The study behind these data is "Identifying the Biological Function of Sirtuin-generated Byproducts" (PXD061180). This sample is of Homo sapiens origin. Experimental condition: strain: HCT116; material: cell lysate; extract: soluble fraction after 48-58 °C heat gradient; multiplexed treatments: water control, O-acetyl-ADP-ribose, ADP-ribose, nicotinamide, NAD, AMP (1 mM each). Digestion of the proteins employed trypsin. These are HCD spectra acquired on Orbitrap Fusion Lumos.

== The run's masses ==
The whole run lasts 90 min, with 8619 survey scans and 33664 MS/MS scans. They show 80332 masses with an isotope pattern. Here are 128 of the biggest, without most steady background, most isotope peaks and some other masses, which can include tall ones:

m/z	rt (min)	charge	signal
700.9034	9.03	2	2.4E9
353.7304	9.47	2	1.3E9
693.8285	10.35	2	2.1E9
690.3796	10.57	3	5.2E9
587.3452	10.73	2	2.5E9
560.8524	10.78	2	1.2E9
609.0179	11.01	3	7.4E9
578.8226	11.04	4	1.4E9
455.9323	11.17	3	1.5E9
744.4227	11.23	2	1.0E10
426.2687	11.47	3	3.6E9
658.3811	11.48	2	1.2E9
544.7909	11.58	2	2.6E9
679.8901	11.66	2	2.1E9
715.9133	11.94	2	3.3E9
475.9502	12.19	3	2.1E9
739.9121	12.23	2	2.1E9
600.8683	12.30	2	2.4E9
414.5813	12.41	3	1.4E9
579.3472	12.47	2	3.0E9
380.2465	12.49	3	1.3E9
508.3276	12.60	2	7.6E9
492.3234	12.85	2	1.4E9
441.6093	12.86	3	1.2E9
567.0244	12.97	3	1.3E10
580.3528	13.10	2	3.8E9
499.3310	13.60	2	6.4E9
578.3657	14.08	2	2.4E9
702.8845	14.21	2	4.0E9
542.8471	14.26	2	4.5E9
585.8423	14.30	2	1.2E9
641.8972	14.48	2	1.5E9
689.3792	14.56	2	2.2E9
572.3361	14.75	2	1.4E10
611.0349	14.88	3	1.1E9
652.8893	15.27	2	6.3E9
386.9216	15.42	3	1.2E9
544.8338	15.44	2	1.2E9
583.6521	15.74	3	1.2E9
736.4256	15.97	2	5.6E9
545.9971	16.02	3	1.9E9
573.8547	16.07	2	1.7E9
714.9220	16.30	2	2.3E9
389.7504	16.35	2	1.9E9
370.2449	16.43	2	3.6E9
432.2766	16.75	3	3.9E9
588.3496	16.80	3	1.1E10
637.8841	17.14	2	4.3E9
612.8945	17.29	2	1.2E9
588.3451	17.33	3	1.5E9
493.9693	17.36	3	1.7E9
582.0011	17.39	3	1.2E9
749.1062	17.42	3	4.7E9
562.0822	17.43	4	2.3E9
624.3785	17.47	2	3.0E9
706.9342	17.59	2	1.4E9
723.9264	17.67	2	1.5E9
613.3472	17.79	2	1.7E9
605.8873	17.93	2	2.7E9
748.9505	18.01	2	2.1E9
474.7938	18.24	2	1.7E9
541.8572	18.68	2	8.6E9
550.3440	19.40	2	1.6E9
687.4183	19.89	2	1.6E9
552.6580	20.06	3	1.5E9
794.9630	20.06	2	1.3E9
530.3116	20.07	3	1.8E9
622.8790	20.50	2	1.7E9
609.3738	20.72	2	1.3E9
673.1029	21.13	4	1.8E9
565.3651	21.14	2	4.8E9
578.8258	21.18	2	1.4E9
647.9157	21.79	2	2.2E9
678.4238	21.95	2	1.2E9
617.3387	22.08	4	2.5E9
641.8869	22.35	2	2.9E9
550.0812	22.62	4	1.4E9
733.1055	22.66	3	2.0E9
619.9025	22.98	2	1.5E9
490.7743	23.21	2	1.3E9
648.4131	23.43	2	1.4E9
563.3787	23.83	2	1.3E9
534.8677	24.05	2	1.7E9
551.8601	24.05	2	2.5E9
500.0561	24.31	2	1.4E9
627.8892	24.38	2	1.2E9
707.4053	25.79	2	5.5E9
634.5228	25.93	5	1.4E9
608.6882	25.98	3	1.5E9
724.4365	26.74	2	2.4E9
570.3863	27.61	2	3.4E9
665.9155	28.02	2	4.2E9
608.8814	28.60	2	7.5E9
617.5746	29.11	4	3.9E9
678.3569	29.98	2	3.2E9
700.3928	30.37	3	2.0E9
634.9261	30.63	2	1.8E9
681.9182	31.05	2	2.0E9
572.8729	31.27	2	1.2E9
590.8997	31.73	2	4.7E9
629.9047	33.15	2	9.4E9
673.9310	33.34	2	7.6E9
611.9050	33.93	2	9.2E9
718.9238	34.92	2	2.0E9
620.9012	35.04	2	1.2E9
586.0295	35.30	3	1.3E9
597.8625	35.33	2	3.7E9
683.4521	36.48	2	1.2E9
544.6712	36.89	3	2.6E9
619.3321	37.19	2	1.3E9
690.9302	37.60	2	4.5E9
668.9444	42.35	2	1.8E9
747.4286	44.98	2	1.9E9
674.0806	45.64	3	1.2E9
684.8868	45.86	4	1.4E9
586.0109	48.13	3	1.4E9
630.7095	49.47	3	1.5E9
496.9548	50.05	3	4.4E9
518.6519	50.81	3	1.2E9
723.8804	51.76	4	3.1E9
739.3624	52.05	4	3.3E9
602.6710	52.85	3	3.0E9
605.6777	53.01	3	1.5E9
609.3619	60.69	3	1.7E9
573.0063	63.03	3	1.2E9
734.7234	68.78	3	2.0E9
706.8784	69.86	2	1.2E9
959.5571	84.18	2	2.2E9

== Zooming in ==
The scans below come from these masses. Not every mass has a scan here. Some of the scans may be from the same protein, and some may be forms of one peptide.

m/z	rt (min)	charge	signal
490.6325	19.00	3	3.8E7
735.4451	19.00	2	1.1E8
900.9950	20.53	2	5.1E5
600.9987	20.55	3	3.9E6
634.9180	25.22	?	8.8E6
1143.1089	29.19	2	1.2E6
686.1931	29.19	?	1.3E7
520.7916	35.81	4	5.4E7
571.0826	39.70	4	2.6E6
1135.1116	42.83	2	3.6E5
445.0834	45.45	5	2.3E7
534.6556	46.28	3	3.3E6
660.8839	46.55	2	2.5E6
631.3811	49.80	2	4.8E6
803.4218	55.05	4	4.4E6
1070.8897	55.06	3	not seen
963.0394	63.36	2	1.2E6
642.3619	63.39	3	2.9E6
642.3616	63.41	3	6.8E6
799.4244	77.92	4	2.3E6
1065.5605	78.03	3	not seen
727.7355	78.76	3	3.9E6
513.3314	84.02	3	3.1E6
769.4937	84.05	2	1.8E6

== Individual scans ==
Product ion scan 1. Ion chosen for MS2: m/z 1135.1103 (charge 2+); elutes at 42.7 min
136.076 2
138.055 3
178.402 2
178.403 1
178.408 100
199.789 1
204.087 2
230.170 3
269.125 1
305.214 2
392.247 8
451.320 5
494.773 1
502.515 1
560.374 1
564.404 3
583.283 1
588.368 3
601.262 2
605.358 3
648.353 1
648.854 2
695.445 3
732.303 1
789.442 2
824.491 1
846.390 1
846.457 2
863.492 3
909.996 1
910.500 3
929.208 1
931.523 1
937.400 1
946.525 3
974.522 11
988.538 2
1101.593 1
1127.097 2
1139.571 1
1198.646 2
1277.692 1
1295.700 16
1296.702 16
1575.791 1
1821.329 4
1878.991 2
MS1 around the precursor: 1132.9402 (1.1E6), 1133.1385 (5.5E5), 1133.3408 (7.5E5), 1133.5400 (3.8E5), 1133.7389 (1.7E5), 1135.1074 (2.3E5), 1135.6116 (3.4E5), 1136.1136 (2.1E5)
Proposed peptide: (tmtpro)-SPVNSGQPPNYEMLK(tmtpro)
Estimated probability: 0.99
Source protein: Interferon-induced transmembrane protein 3 (IFITM3, Q01628) (or a close relative)
Marked peaks: 136.076: Y immonium | 305.214: intact tag | 392.247: b1 | 451.320: y1 | 560.374: a3 | 564.404: y2 | 583.283: int. PVNSGQ | 588.368: b3 | 601.262: int. PPNYE | 648.353: y8++ | 648.854: y8++ iso1 | 695.445: y3 | 732.303: int. PPNYEM | 789.442: b5 | 824.491: y4 | 846.457: b6 | 946.525: a7 | 974.522: b7 | 1101.593: y6 | 1198.646: y7 | 1277.692: y8-H2O | 1295.700: y8 | 1296.702: y8 iso1

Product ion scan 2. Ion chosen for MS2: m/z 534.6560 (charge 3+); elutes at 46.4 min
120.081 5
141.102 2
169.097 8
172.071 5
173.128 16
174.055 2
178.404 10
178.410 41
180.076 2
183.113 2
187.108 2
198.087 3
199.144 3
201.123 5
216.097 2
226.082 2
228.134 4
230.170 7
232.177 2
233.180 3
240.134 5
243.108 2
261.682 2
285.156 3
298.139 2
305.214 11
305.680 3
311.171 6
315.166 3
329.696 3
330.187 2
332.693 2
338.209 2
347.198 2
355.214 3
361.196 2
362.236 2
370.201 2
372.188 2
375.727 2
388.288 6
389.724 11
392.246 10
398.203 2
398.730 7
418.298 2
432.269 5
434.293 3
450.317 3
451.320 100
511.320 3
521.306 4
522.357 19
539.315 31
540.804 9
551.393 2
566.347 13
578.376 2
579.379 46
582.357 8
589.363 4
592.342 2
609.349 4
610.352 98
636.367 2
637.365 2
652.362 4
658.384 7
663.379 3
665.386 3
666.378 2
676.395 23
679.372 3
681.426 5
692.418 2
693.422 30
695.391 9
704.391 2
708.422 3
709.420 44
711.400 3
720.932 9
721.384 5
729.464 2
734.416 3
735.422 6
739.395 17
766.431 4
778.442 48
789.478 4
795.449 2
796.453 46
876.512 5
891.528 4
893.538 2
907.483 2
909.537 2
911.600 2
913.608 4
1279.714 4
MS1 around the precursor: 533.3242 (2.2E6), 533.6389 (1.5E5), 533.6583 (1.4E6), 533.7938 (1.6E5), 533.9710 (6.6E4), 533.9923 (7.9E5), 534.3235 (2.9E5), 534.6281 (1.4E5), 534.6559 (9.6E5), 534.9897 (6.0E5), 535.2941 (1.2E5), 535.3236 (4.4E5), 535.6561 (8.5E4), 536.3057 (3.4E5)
Proposed peptide: (tmtpro)-SFAVSLNGAK(tmtpro)
Estimated probability: 0.99
Source protein: Filamin-A (FLNA, P21333)
Marked peaks: 120.081: F immonium | 169.097: int. VS-H2O | 172.071: int. NG | 173.128: int. SL-CO | 183.113: int. SL-H2O | 187.108: int. VS | 201.123: int. SL | 228.134: int. LN | 243.108: int. NGA | 261.682: y2++ | 285.156: int. LNG | 305.214: intact tag | 315.166: int. SLN | 372.188: int. SLNG | 392.246: b1 | 434.293: y1-NH3 | 451.320: y1 | 511.320: a2 | 521.306: b2-H2O | 522.357: y2 | 539.315: b2 | 579.379: y3 | 582.357: a3 | 592.342: b3-H2O | 610.352: b3 | 676.395: y4-NH3 | 681.426: a4 | 693.422: y4 | 709.420: b4 | 778.442: b5-H2O | 789.478: y5-NH3 | 796.453: b5 | 876.512: y6-NH3 | 891.528: b6-H2O | 893.538: y6 | 909.537: b6

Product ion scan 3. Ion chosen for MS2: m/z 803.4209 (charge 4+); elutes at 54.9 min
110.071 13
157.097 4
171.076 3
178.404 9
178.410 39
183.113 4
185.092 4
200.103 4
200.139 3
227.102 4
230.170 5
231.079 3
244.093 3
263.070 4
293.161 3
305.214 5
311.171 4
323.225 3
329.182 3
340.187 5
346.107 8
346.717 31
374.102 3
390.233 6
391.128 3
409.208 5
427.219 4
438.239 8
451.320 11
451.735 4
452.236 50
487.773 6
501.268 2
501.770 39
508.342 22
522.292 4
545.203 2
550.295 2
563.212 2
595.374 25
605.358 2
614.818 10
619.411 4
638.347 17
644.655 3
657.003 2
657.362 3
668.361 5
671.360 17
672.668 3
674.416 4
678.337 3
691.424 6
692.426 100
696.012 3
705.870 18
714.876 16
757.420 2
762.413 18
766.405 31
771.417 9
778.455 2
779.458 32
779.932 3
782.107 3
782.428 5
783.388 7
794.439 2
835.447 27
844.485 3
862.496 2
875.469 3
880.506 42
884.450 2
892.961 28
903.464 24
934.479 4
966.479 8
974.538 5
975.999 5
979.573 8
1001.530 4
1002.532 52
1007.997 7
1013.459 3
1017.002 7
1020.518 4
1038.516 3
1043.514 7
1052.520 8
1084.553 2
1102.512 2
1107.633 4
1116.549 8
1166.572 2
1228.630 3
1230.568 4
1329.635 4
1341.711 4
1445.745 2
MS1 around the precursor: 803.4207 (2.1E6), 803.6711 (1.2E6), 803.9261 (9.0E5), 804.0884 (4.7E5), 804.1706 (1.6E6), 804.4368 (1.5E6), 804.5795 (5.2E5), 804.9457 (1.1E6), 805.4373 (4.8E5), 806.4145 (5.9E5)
Proposed peptide: (tmtpro)-FADQHVPEISIQDM(ox)TAQVTSPSGK(tmtpro)
Estimated probability: 0.99
Source protein: a variant or close relative of Filamin-A (FLNA, P21333)
Marked peaks: 110.071: H immonium | 157.097: int. SP-CO | 185.092: int. SP | 200.103: int. AQ | 227.102: int. PE | 244.093: int. DQ | 263.070: int. DM(ox) | 305.214: intact tag | 311.171: int. SIQ-H2O | 329.182: int. SIQ | 340.187: int. PEI | 346.717: y4++ | 390.233: y5++ | 391.128: int. QDM(ox) | 427.219: int. PEIS | 451.320: y1 | 452.236: b5++ | 501.770: b6++ | 508.342: y2 | 550.295: b7++ | 595.374: y3 | 614.818: b8++ | 638.347: b3 | 668.361: int. PEISIQ | 671.360: b9++ | 674.416: y4-H2O | 692.426: y4 | 705.870: b10-H2O++ | 714.876: b10++ | 762.413: b11-H2O++ | 766.405: b4 | 771.417: b11++ | 779.458: y5 | 835.447: b12++ | 862.496: y6-H2O | 875.469: a5 | 880.506: y6 | 884.450: b13-NH3++ | 892.961: b13++ | 903.464: b5 | 966.479: b14++ | 974.538: a6 | 979.573: y7 | 1002.532: b6 | 1007.997: b15-H2O++ | 1017.002: b15++ | 1043.514: b16-H2O++ | 1052.520: b16++ | 1107.633: y8 | 1116.549: b17++ | 1228.630: b8 | 1341.711: b9

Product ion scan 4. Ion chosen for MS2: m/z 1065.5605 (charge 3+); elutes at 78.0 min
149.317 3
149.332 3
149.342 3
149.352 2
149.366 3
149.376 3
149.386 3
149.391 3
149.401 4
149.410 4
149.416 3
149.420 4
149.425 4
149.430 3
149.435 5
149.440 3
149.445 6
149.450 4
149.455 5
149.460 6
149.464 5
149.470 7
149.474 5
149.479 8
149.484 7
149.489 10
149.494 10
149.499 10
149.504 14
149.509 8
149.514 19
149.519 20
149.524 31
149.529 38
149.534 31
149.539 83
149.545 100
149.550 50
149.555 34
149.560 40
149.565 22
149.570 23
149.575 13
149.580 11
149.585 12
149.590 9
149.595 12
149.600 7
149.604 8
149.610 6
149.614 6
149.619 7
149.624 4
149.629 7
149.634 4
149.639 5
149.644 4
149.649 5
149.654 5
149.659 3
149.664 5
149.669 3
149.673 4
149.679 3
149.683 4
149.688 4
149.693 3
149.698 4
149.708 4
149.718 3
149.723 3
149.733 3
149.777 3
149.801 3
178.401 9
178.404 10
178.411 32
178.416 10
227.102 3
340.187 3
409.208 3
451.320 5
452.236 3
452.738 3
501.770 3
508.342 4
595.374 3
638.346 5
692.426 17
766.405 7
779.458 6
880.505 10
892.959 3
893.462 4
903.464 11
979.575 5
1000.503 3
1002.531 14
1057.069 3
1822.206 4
Relative to scan 3, this peptide measures about 15.99 Da lighter. Shared peaks include that scan's b13++, y1, y2, y3, y4, y5, y6 and y7.
Proposed peptide: (tmtpro)-FADQHVPEISIQDMTAQVTSPSGK(tmtpro)
Estimated probability: 0.90
Source protein: a variant or close relative of Filamin-A (FLNA, P21333)
Marked peaks: 451.320: y1 | 452.236: b5++ | 452.738: b5++ iso1 | 501.770: b6++ | 508.342: y2 | 595.374: y3 | 638.346: b3 | 692.426: y4 | 766.405: b4 | 779.458: y5 | 880.505: y6 | 892.959: b13++ | 893.462: b13++ iso1 | 903.464: b5 | 979.575: y7 | 1002.531: b6

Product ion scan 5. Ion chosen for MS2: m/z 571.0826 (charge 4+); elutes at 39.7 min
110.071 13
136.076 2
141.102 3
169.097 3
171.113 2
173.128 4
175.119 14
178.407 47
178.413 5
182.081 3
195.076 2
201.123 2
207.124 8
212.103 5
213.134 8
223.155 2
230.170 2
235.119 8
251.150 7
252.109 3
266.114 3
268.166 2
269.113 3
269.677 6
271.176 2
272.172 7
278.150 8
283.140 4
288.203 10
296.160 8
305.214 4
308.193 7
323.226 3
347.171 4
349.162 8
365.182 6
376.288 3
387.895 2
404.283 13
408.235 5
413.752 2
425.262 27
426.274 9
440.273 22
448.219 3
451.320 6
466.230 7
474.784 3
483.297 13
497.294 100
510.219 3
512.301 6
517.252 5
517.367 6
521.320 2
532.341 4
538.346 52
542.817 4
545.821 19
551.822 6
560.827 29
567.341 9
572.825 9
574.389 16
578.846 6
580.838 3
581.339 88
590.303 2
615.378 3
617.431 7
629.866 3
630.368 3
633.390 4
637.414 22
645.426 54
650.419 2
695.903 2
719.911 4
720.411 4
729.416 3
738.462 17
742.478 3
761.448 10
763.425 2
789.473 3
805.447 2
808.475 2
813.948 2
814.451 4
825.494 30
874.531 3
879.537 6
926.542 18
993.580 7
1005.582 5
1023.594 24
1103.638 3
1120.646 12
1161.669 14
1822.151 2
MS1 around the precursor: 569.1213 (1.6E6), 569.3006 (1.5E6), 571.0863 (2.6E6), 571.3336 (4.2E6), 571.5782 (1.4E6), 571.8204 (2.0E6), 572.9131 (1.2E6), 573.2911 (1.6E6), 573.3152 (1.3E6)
Proposed peptide: (tmtpro)-VLGAPHNPAPPTSTVIHIR
Estimated probability: 0.99
Source protein: Interferon-induced transmembrane protein 3 (IFITM3, Q01628)
Marked peaks: 110.071: H immonium | 141.102: int. AP-CO | 169.097: int. AP | 171.113: int. LG | 173.128: int. TV-CO | 175.119: y1 | 201.123: int. TV | 207.124: int. PH-CO | 212.103: int. NP | 213.134: y3++ | 223.155: int. IH-CO | 235.119: int. PH | 251.150: int. IH | 252.109: int. HN | 269.677: y4++ | 271.176: y2-NH3 | 278.150: int. PPT-H2O | 283.140: int. NPA | 288.203: y2 | 296.160: int. PPT | 305.214: intact tag | 349.162: int. PHN | 376.288: a1 | 404.283: b1 | 408.235: y3-NH3 | 425.262: y3 | 440.273: b6++ | 497.294: b7++ | 512.301: y9++ | 517.252: int. PHNPA | 517.367: b2 | 521.320: y4-NH3 | 538.346: y4 | 545.821: b8++ | 551.822: y10-H2O++ | 560.827: y10++ | 572.825: b9-NH3++ | 574.389: b3 | 581.339: b9++ | 617.431: a4 | 629.866: b10++ | 630.368: b10++ iso1 | 637.414: y5 | 645.426: b4 | 719.911: b12-H2O++ | 720.411: b12-H2O++ iso1 | 738.462: y6 | 742.478: b5 | 763.425: b13-H2O++ | 808.475: y7-NH3 | 813.948: b14-H2O++ | 814.451: b14-H2O++ iso1 | 825.494: y7 | 879.537: b6 | 926.542: y8 | 993.580: b7 | 1005.582: y9-H2O | 1023.594: y9 | 1120.646: y10 | 1161.669: b9

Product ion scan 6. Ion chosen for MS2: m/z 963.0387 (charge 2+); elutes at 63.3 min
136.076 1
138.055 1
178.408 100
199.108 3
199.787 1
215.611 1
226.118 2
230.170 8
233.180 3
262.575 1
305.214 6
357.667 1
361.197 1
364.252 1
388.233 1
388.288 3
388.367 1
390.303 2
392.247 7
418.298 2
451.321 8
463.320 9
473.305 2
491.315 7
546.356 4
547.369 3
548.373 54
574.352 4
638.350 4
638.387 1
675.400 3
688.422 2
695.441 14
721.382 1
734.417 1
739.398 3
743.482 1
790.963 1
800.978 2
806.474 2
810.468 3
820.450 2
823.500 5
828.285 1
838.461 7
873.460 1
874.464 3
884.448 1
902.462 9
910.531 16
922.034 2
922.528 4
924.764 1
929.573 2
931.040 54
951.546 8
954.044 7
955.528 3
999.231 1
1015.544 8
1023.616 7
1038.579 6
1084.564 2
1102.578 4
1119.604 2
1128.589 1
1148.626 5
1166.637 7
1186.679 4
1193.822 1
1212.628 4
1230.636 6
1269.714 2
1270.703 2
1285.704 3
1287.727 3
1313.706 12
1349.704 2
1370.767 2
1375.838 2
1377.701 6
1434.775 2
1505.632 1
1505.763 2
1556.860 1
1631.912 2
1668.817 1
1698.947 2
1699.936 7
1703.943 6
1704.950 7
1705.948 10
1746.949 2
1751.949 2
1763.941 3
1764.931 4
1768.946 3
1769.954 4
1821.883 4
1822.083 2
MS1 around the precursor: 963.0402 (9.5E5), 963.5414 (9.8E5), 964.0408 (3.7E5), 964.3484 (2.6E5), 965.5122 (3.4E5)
Proposed peptide: (tmtpro)-SVM(ox)TYLSQFPK(tmtpro)
Estimated probability: 0.99
Source protein: Filamin-A (FLNA, P21333) (or a close relative)
Marked peaks: 136.076: Y immonium | 305.214: intact tag | 364.252: a1 | 392.247: b1 | 451.321: y1 | 463.320: a2 | 473.305: b2-H2O | 491.315: b2 | 548.373: y2 | 574.352: b3-CH4SO | 638.350: b3 | 675.400: b4-CH4SO | 695.441: y3 | 721.382: b4-H2O | 739.398: b4 | 806.474: y4-NH3 | 823.500: y4 | 838.461: b5-CH4SO | 874.464: a5 | 884.448: b5-H2O | 902.462: b5 | 910.531: y5 | 931.040: precursor-CH4SO++ | 951.546: b6-CH4SO | 1015.544: b6 | 1023.616: y6 | 1038.579: b7-CH4SO | 1084.564: b7-H2O | 1102.578: b7 | 1166.637: b8-CH4SO | 1186.679: y7 | 1212.628: b8-H2O | 1230.636: b8 | 1269.714: y8-H2O | 1270.703: y8-NH3 | 1287.727: y8 | 1313.706: b9-CH4SO | 1349.704: a9 | 1370.767: y9-CH4SO | 1377.701: b9 | 1434.775: y9

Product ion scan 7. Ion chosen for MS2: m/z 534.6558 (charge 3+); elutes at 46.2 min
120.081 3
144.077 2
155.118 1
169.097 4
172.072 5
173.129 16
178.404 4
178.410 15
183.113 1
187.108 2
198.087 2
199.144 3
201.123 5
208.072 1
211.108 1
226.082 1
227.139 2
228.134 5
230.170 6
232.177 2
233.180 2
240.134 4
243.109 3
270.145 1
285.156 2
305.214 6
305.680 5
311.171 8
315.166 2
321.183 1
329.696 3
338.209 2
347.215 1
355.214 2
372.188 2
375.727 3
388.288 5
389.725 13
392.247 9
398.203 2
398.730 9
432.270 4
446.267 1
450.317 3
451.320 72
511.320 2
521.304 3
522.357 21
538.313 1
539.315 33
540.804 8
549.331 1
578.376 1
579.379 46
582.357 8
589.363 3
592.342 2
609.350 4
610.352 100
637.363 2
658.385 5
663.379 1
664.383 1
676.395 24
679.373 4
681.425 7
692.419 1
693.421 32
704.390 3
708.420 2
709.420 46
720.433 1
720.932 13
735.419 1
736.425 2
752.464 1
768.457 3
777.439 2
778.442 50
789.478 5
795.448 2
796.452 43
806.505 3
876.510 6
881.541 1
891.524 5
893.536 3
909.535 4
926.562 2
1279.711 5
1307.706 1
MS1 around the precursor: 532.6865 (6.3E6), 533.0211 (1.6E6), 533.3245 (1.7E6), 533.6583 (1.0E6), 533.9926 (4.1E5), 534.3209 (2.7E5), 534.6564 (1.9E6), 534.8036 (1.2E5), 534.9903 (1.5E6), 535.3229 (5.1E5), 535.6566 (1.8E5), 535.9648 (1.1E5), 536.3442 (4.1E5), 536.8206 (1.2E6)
The same precursor as scan 2 and at about the same time. Recurring here: that scan's b4, b5, b6, y1, y2, y3, y4 and y6.
Proposed peptide: (tmtpro)-SFAVSLNGAK(tmtpro)
Estimated probability: 0.99
Source protein: Filamin-A (FLNA, P21333)
Marked peaks: 120.081: F immonium | 144.077: int. NG-CO | 169.097: int. VS-H2O | 172.072: int. NG | 173.129: int. SL-CO | 183.113: int. SL-H2O | 187.108: int. VS | 201.123: int. SL | 228.134: int. LN | 243.109: int. NGA | 285.156: int. LNG | 305.214: intact tag | 315.166: int. SLN | 347.215: y4++ | 372.188: int. SLNG | 392.247: b1 | 451.320: y1 | 511.320: a2 | 521.304: b2-H2O | 522.357: y2 | 539.315: b2 | 579.379: y3 | 582.357: a3 | 592.342: b3-H2O | 610.352: b3 | 676.395: y4-NH3 | 681.425: a4 | 693.421: y4 | 709.420: b4 | 768.457: a5 | 778.442: b5-H2O | 789.478: y5-NH3 | 796.452: b5 | 806.505: y5 | 876.510: y6-NH3 | 881.541: a6 | 891.524: b6-H2O | 893.536: y6 | 909.535: b6

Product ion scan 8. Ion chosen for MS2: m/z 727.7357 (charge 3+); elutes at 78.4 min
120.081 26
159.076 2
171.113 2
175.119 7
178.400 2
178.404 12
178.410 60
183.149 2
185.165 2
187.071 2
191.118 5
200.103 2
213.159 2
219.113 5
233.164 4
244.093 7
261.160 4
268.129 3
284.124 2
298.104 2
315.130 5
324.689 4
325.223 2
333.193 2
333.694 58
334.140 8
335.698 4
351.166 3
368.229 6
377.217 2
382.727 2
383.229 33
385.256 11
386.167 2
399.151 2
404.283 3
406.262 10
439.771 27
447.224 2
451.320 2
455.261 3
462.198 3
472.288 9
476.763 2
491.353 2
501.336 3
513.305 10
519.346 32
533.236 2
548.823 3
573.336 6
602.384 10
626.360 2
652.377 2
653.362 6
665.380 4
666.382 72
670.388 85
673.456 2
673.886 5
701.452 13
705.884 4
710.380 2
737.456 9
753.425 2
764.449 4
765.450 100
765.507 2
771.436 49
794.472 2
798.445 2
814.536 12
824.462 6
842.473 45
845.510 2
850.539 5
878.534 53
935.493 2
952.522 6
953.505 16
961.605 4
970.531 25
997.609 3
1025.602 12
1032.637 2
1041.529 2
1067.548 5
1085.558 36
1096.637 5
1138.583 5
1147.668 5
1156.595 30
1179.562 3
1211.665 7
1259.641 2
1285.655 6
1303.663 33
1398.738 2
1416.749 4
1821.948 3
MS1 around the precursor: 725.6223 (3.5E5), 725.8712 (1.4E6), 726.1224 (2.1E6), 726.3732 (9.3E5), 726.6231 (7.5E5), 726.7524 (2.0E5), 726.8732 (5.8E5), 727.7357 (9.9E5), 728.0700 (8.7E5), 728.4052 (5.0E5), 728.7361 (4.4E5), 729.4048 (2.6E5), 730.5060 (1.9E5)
Proposed peptide: (tmtpro)-TIM(ox)VLFADQATPTSPIR
Estimated probability: 0.99
Source protein: Filamin-A (FLNA, P21333)
Marked peaks: 120.081: F immonium | 159.076: int. AD-CO | 175.119: y1 | 185.165: int. VL-CO | 187.071: int. AD | 191.118: int. FA-CO | 200.103: int. QA | 213.159: int. VL | 219.113: int. FA | 233.164: int. LF-CO | 244.093: int. DQ | 261.160: int. LF | 315.130: int. ADQ | 334.140: int. FAD | 335.698: y6++ | 368.229: y3-NH3 | 377.217: y7-H2O++ | 385.256: y3 | 386.167: int. ADQA | 406.262: b1 | 447.224: int. LFAD | 455.261: y4-NH3 | 462.198: int. FADQ | 472.288: y4 | 476.763: y9-H2O++ | 491.353: a2 | 501.336: b2-H2O | 519.346: b2 | 573.336: y5 | 602.384: b3-CH4SO | 652.377: y6-H2O | 653.362: y6-NH3 | 666.382: b3 | 670.388: y6 | 701.452: b4-CH4SO | 737.456: a4 | 753.425: y7-H2O | 765.450: b4 | 771.436: y7 | 814.536: b5-CH4SO | 824.462: y8-H2O | 842.473: y8 | 850.539: a5 | 878.534: b5 | 952.522: y9-H2O | 953.505: y9-NH3 | 961.605: b6-CH4SO | 970.531: y9 | 997.609: a6 | 1025.602: b6 | 1032.637: b7-CH4SO | 1067.548: y10-H2O | 1085.558: y10 | 1096.637: b7 | 1138.583: y11-H2O | 1147.668: b8-CH4SO | 1156.595: y11 | 1211.665: b8 | 1285.655: y12-H2O | 1303.663: y12 | 1398.738: y13-H2O | 1416.749: y13

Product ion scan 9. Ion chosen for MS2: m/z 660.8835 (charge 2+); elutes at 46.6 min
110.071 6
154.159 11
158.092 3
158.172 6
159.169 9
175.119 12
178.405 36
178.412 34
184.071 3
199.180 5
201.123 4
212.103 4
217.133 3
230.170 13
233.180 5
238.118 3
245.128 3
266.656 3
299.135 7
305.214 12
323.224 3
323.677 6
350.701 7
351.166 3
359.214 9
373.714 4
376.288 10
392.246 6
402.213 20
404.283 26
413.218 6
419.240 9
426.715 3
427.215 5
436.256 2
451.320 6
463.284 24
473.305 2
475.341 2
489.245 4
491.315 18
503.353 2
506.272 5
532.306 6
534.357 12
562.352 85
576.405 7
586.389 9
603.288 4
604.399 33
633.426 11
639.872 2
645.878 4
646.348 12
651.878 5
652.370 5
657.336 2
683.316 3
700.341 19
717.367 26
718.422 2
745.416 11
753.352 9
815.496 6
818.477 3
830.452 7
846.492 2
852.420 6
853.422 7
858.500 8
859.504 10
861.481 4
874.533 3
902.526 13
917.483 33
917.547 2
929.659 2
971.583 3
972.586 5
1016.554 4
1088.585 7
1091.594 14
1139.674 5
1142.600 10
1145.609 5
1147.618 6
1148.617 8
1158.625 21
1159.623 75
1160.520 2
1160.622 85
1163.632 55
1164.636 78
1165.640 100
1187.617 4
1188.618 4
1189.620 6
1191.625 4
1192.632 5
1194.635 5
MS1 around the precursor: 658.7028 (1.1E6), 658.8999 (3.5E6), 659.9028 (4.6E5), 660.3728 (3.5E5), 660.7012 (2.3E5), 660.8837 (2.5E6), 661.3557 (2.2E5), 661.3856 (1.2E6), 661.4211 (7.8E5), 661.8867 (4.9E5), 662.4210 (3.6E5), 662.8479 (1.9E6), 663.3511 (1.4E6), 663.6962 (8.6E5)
Proposed peptide: (tmtpro)-VSIPNSPFR
Estimated probability: 0.99
Source protein: Filamin-A (FLNA, P21333)
Marked peaks: 158.092: y1-NH3 | 175.119: y1 | 245.128: y4-NH3++ | 299.135: int. PNS | 305.214: intact tag | 376.288: a1 | 402.213: y3-NH3 | 404.283: b1 | 419.240: y3 | 473.305: b2-H2O | 489.245: y4-NH3 | 491.315: b2 | 506.272: y4 | 576.405: a3 | 586.389: b3-H2O | 603.288: y5-NH3 | 604.399: b3 | 651.878: precursor-H2O++ | 652.370: precursor-NH3++ | 700.341: y6-NH3 | 717.367: y6 | 815.496: b5 | 830.452: y7 | 874.533: a6 | 902.526: b6 | 917.483: y8

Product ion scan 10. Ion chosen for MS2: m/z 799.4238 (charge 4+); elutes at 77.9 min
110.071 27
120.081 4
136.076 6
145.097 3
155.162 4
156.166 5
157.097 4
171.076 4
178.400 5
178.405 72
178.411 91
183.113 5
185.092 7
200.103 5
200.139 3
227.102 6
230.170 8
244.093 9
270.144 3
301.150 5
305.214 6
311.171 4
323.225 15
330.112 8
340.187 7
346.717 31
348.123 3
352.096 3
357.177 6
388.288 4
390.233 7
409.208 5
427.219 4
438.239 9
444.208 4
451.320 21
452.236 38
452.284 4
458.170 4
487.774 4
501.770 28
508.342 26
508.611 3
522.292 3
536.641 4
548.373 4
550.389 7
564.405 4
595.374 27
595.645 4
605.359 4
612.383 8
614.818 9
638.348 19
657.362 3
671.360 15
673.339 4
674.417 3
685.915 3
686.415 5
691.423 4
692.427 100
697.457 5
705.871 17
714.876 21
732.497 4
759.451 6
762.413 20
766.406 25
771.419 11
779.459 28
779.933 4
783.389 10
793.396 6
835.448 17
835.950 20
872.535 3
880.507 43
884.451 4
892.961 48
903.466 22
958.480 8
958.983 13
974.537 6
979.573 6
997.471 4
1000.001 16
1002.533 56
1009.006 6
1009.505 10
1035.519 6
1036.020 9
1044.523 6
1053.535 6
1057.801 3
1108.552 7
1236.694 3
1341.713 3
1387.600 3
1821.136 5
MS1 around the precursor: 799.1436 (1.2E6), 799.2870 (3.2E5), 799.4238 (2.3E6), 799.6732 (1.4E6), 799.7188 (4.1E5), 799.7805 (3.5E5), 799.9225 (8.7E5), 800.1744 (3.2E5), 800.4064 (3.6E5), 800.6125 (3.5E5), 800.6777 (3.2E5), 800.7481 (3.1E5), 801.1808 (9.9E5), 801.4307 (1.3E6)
Same neutral mass as scan 4, at another charge and at about the same time. Recurring here: scan 4's b13++, y1, y2, y3, y4, y5, y6 and y7.
Proposed peptide: (tmtpro)-FADQHVPEISIQDMTAQVTSPSGK(tmtpro)
Estimated probability: 0.99
Source protein: a variant or close relative of Filamin-A (FLNA, P21333)
Marked peaks: 110.071: H immonium | 120.081: F immonium | 157.097: int. SP-CO | 185.092: int. SP | 200.103: int. AQ | 227.102: int. PE | 244.093: int. DQ | 301.150: int. TAQ | 305.214: intact tag | 330.112: int. DMT-H2O | 340.187: int. PEI | 346.717: y4++ | 348.123: int. DMT | 357.177: int. IQD | 390.233: y5++ | 427.219: int. PEIS | 444.208: int. SIQD | 451.320: y1 | 452.236: b5++ | 452.284: b1 | 501.770: b6++ | 508.342: y2 | 595.374: y3 | 614.818: b8++ | 638.348: b3 | 671.360: b9++ | 674.417: y4-H2O | 692.427: y4 | 714.876: b10++ | 762.413: b11-H2O++ | 766.406: b4 | 771.419: b11++ | 779.459: y5 | 835.448: b12++ | 835.950: b12++ iso1 | 880.507: y6 | 884.451: b13-NH3++ | 892.961: b13++ | 903.466: b5 | 958.480: b14++ | 958.983: b14++ iso1 | 974.537: a6 | 979.573: y7 | 1000.001: b15-H2O++ | 1002.533: b6 | 1009.006: b15++ | 1009.505: b15++ iso1 | 1035.519: b16-H2O++ | 1036.020: b16-NH3++ | 1044.523: b16++ | 1108.552: b17++ | 1341.713: b9

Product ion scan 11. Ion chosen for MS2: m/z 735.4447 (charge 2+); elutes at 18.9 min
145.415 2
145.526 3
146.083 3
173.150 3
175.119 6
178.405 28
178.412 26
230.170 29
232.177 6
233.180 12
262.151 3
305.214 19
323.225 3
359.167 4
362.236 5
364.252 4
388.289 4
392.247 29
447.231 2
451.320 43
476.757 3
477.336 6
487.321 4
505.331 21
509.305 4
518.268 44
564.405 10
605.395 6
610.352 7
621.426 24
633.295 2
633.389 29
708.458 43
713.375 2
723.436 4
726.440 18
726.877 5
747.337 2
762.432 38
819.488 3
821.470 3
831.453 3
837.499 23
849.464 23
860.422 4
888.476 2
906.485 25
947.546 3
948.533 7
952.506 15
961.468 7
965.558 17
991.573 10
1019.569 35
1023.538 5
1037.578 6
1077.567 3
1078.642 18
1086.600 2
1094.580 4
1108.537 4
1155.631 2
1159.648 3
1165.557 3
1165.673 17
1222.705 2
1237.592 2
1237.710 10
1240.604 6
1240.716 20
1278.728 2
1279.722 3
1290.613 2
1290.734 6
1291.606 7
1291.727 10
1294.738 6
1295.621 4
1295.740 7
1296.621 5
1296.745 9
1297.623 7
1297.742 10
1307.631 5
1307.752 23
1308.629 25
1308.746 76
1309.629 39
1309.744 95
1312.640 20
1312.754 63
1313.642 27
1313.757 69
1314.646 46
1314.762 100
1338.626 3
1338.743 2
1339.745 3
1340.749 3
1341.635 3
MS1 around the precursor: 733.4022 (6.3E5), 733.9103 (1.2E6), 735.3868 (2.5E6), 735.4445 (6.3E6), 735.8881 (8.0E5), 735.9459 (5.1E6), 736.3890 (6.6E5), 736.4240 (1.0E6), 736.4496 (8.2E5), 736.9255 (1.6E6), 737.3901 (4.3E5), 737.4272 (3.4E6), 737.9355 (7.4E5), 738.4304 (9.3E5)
Proposed peptide: (tmtpro)-SLQESGLK(tmtpro)
Estimated probability: 0.99
Source protein: Filamin-A (FLNA, P21333) (or a close relative)
Marked peaks: 305.214: intact tag | 364.252: a1 | 392.247: b1 | 451.320: y1 | 477.336: a2 | 487.321: b2-H2O | 505.331: b2 | 564.405: y2 | 605.395: a3 | 621.426: y3 | 633.389: b3 | 708.458: y4 | 726.440: precursor-H2O++ | 762.432: b4 | 819.488: y5-H2O | 821.470: a5 | 831.453: b5-H2O | 837.499: y5 | 849.464: b5 | 888.476: b6-H2O | 906.485: b6 | 947.546: y6-H2O | 948.533: y6-NH3 | 965.558: y6 | 991.573: a7 | 1019.569: b7 | 1078.642: y7

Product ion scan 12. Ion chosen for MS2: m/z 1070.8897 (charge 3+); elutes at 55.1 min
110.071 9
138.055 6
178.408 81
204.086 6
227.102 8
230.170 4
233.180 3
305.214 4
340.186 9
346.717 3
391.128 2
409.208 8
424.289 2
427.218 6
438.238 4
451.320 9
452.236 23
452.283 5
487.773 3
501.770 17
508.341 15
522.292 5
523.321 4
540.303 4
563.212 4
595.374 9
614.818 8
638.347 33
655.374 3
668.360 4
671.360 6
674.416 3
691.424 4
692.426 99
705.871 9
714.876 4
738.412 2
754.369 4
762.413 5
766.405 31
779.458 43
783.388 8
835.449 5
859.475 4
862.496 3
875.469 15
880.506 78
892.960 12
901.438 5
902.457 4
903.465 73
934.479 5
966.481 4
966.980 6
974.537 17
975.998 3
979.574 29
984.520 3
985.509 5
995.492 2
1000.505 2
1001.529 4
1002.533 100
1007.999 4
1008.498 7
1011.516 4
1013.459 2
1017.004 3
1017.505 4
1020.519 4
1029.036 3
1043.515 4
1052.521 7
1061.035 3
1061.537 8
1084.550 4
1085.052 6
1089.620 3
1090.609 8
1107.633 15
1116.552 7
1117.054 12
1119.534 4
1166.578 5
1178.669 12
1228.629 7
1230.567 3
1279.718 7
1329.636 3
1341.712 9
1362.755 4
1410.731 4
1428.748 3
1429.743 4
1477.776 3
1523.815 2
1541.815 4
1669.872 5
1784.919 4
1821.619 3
The same neutral mass as scan 3, in a different charge state and at about the same time. Shared peaks include that scan's y2, y3, y4, y4++, y5, y6, y7 and y8.
Proposed peptide: (tmtpro)-FADQHVPEISIQDM(ox)TAQVTSPSGK(tmtpro)
Estimated probability: 0.99
Source protein: a variant or close relative of Filamin-A (FLNA, P21333)
Marked peaks: 110.071: H immonium | 227.102: int. PE | 305.214: intact tag | 340.186: int. PEI | 346.717: y4++ | 391.128: int. QDM(ox) | 424.289: a1 | 427.218: int. PEIS | 451.320: y1 | 452.236: b5++ | 452.283: b1 | 501.770: b6++ | 508.341: y2 | 523.321: b2 | 540.303: int. PEISI | 595.374: y3 | 614.818: b8++ | 638.347: b3 | 668.360: int. PEISIQ | 671.360: b9++ | 674.416: y4-H2O | 692.426: y4 | 705.871: b10-H2O++ | 714.876: b10++ | 738.412: a4 | 762.413: b11-H2O++ | 766.405: b4 | 779.458: y5 | 835.449: b12++ | 862.496: y6-H2O | 875.469: a5 | 880.506: y6 | 892.960: b13++ | 903.465: b5 | 966.481: b14++ | 966.980: b14++ iso1 | 974.537: a6 | 979.574: y7 | 984.520: b6-H2O | 985.509: b6-NH3 | 1002.533: b6 | 1007.999: b15-H2O++ | 1008.498: b15-NH3++ | 1017.004: b15++ | 1017.505: b15++ iso1 | 1043.515: b16-H2O++ | 1052.521: b16++ | 1089.620: y8-H2O | 1090.609: y8-NH3 | 1107.633: y8 | 1116.552: b17++ | 1117.054: b17++ iso1 | 1178.669: y9 | 1228.629: b8 | 1279.718: y10 | 1341.712: b9 | 1362.755: y11-CH4SO | 1410.731: b10-H2O | 1428.748: b10 | 1429.743: b10 iso1 | 1477.776: y12-CH4SO | 1523.815: b11-H2O | 1784.919: b13

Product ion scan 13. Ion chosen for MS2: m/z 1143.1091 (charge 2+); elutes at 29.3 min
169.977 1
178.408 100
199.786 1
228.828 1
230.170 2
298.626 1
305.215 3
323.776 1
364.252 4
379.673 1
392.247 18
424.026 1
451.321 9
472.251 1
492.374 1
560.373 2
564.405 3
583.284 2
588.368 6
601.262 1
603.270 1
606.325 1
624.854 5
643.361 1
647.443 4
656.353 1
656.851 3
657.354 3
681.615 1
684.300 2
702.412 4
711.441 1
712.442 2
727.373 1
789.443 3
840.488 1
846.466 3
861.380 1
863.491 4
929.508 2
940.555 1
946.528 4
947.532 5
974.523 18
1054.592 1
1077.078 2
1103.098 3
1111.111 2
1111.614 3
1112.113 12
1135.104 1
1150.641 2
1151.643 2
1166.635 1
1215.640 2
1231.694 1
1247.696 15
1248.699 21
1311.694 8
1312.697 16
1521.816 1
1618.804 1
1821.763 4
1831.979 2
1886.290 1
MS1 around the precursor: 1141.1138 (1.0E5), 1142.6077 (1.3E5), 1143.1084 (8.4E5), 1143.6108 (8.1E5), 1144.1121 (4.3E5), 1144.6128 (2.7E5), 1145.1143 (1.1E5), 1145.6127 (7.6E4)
Relative to scan 1, this peptide measures about 16.00 Da heavier. Recurring here: scan 1's b1, b3, b5, b6, b7, y1 and y2. Moved by the same mass, divided by the ion's charge: scan 1's y3 to 711.441, y4 to 840.488, y8 to 1311.694, y8++ to 656.353.
Proposed peptide: (tmtpro)-SPVNSGQPPNYEM(ox)LK(tmtpro)
Estimated probability: 0.99
Source protein: Interferon-induced transmembrane protein 3 (IFITM3, Q01628) (or a close relative)
Marked peaks: 305.215: intact tag | 364.252: a1 | 392.247: b1 | 451.321: y1 | 560.373: a3 | 564.405: y2 | 583.284: int. PVNSGQ | 588.368: b3 | 601.262: int. PPNYE | 647.443: y3-CH4SO | 656.353: y8++ | 702.412: b4 | 711.441: y3 | 789.443: b5 | 840.488: y4 | 846.466: b6 | 946.528: a7 | 974.523: b7 | 1111.111: precursor-CH4SO++ | 1111.614: precursor-CH4SO++ iso1 | 1150.641: y7-CH4SO | 1151.643: y7-CH4SO iso1 | 1247.696: y8-CH4SO | 1248.699: y8-CH4SO iso1 | 1311.694: y8

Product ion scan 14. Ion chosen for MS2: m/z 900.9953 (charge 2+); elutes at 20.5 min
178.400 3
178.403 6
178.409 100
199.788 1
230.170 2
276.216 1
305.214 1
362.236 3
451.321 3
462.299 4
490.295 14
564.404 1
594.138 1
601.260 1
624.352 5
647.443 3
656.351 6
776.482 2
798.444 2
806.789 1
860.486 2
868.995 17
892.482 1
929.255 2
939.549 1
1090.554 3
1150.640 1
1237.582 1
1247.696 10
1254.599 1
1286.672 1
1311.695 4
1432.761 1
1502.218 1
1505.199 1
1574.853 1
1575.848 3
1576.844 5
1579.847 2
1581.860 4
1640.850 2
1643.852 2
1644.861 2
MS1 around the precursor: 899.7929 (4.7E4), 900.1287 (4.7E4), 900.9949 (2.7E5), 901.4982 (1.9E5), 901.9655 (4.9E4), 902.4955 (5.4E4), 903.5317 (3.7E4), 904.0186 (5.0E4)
Against scan 13, the neutral mass is about 484.23 Da lighter. Shared peaks include scan 13's y1, y2, y8 and y8++. Moved by the same mass: that scan's b6 to 362.236 (b1 here), b7 to 490.295 (b2 here).
Proposed peptide: (tmtpro)-GQPPNYEM(ox)LK(tmtpro)
Estimated probability: 0.99
Source protein: Interferon-induced transmembrane protein 3 (IFITM3, Q01628) (or a close relative)
Marked peaks: 305.214: intact tag | 362.236: b1 | 451.321: y1 | 462.299: a2 | 490.295: b2 | 564.404: y2 | 624.352: y8-CH4SO++ | 647.443: y3-CH4SO | 656.351: y8++ | 776.482: y4-CH4SO | 798.444: b5 | 868.995: precursor-CH4SO++ | 892.482: precursor-NH3++ | 939.549: y5-CH4SO | 1090.554: b7 | 1150.640: y7-CH4SO | 1237.582: b8 | 1247.696: y8-CH4SO | 1286.672: b9-CH4SO | 1311.695: y8

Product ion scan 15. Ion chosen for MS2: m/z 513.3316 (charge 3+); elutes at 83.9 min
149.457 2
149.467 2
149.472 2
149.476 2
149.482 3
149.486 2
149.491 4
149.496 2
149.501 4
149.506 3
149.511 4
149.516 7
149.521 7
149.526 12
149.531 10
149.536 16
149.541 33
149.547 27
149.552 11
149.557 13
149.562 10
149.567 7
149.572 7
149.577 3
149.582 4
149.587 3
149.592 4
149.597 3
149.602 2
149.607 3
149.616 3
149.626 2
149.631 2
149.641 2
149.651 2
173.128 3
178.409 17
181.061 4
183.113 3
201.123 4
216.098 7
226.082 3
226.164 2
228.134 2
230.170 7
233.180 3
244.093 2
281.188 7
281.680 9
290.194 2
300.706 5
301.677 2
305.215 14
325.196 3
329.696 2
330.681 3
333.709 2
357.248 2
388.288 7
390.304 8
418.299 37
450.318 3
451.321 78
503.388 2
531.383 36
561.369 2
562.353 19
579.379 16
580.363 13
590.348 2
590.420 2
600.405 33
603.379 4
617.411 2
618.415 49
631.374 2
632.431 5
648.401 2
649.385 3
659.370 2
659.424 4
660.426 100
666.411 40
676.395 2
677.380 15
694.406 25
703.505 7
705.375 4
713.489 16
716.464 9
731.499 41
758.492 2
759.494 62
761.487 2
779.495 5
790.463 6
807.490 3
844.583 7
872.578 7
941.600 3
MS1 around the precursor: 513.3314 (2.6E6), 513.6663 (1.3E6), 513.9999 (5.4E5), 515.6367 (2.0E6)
Proposed peptide: (tmtpro)-LLEVLSQK(tmtpro)
Estimated probability: 0.99
Source protein: Filamin-A (FLNA, P21333) (or a close relative)
Marked peaks: 173.128: int. LS-CO | 183.113: int. LS-H2O | 201.123: int. LS | 216.098: int. SQ | 226.164: y1++ | 281.680: y2-NH3++ | 290.194: y2++ | 305.215: intact tag | 325.196: y3-NH3++ | 333.709: y3++ | 390.304: a1 | 418.299: b1 | 451.321: y1 | 503.388: a2 | 531.383: b2 | 561.369: y2-H2O | 562.353: y2-NH3 | 579.379: y2 | 632.431: a3 | 648.401: y3-H2O | 649.385: y3-NH3 | 660.426: b3 | 666.411: y3 | 731.499: a4 | 759.494: b4 | 761.487: y4-H2O | 779.495: y4 | 844.583: a5 | 872.578: b5 | 941.600: b6-H2O

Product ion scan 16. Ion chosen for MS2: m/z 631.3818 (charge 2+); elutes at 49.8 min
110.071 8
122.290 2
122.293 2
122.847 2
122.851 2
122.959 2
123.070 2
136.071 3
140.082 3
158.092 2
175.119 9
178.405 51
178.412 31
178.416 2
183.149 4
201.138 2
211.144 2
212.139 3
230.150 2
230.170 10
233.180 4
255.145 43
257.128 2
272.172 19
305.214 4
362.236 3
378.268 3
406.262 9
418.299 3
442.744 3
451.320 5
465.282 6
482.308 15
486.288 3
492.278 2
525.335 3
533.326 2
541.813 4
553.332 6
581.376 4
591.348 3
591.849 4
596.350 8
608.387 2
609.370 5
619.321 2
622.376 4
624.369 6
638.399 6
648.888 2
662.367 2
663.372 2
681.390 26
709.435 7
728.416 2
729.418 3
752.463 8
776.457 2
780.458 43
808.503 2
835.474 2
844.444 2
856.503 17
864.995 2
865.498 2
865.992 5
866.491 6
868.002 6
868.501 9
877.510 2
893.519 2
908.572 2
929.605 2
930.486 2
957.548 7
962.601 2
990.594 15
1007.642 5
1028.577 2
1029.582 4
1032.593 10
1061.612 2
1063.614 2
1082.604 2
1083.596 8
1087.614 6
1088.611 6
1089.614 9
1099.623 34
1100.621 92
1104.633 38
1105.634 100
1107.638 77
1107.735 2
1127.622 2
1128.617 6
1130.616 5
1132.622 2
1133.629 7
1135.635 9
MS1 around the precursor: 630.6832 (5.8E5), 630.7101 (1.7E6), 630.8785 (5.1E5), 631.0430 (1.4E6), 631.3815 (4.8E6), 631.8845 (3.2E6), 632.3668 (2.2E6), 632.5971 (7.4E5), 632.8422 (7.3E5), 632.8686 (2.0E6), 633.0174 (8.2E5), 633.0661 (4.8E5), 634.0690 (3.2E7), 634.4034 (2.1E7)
Proposed peptide: (tmtpro)-TFAGVPIPR
Estimated probability: 0.99
Source protein: Filamin-A (FLNA, P21333)
Marked peaks: 158.092: y1-NH3 | 175.119: y1 | 255.145: y2-NH3 | 272.172: y2 | 305.214: intact tag | 378.268: a1 | 406.262: b1 | 465.282: y4-NH3 | 482.308: y4 | 525.335: a2 | 553.332: b2 | 581.376: y5 | 622.376: precursor-H2O++ | 624.369: b3 | 638.399: y6 | 663.372: b4-H2O | 681.390: b4 | 709.435: y7 | 752.463: a5 | 780.458: b5 | 856.503: y8 | 877.510: b6 | 962.601: a7 | 990.594: b7

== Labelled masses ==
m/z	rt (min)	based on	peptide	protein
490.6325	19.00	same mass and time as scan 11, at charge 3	(tmtpro)-SLQESGLK(tmtpro)	FLNA (or a close relative)
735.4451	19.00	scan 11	(tmtpro)-SLQESGLK(tmtpro)	FLNA (or a close relative)
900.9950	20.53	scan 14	(tmtpro)-GQPPNYEM(ox)LK(tmtpro)	IFITM3 (or a close relative)
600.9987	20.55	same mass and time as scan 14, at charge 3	(tmtpro)-GQPPNYEM(ox)LK(tmtpro)	IFITM3 (or a close relative)
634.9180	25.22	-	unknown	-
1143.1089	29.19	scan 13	(tmtpro)-SPVNSGQPPNYEM(ox)LK(tmtpro)	IFITM3 (or a close relative)
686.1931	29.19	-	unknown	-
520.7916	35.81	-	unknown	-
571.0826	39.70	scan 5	(tmtpro)-VLGAPHNPAPPTSTVIHIR	IFITM3
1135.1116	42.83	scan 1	(tmtpro)-SPVNSGQPPNYEMLK(tmtpro)	IFITM3 (or a close relative)
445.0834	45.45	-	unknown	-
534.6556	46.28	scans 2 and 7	(tmtpro)-SFAVSLNGAK(tmtpro)	FLNA
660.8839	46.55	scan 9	(tmtpro)-VSIPNSPFR	FLNA
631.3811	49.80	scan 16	(tmtpro)-TFAGVPIPR	FLNA
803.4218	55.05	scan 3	(tmtpro)-FADQHVPEISIQDM(ox)TAQVTSPSGK(tmtpro)	a variant or close relative of FLNA
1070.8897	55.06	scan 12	(tmtpro)-FADQHVPEISIQDM(ox)TAQVTSPSGK(tmtpro)	a variant or close relative of FLNA
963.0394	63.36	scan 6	(tmtpro)-SVM(ox)TYLSQFPK(tmtpro)	FLNA (or a close relative)
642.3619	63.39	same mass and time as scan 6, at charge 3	(tmtpro)-SVM(ox)TYLSQFPK(tmtpro)	FLNA (or a close relative)
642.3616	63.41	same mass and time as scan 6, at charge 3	(tmtpro)-SVM(ox)TYLSQFPK(tmtpro)	FLNA (or a close relative)
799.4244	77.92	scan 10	(tmtpro)-FADQHVPEISIQDMTAQVTSPSGK(tmtpro)	a variant or close relative of FLNA
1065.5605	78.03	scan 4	(tmtpro)-FADQHVPEISIQDMTAQVTSPSGK(tmtpro)	a variant or close relative of FLNA
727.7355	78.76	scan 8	(tmtpro)-TIM(ox)VLFADQATPTSPIR	FLNA
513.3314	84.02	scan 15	(tmtpro)-LLEVLSQK(tmtpro)	FLNA (or a close relative)
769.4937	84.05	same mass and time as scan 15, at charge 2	(tmtpro)-LLEVLSQK(tmtpro)	FLNA (or a close relative)

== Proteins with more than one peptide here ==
- Scans 1, 5, 13 and 14: 3 peptides of Interferon-induced transmembrane protein 3 (IFITM3, Q01628). These scans cover residues 10-24 and 31-49 of its 133 residues. 2 of the peptides could also come from a close relative.
- Scans 2, 3, 4, 6, 7, 8, 9, 10, 11, 12, 15 and 16: 8 peptides of Filamin-A (FLNA, P21333) or of its close relatives.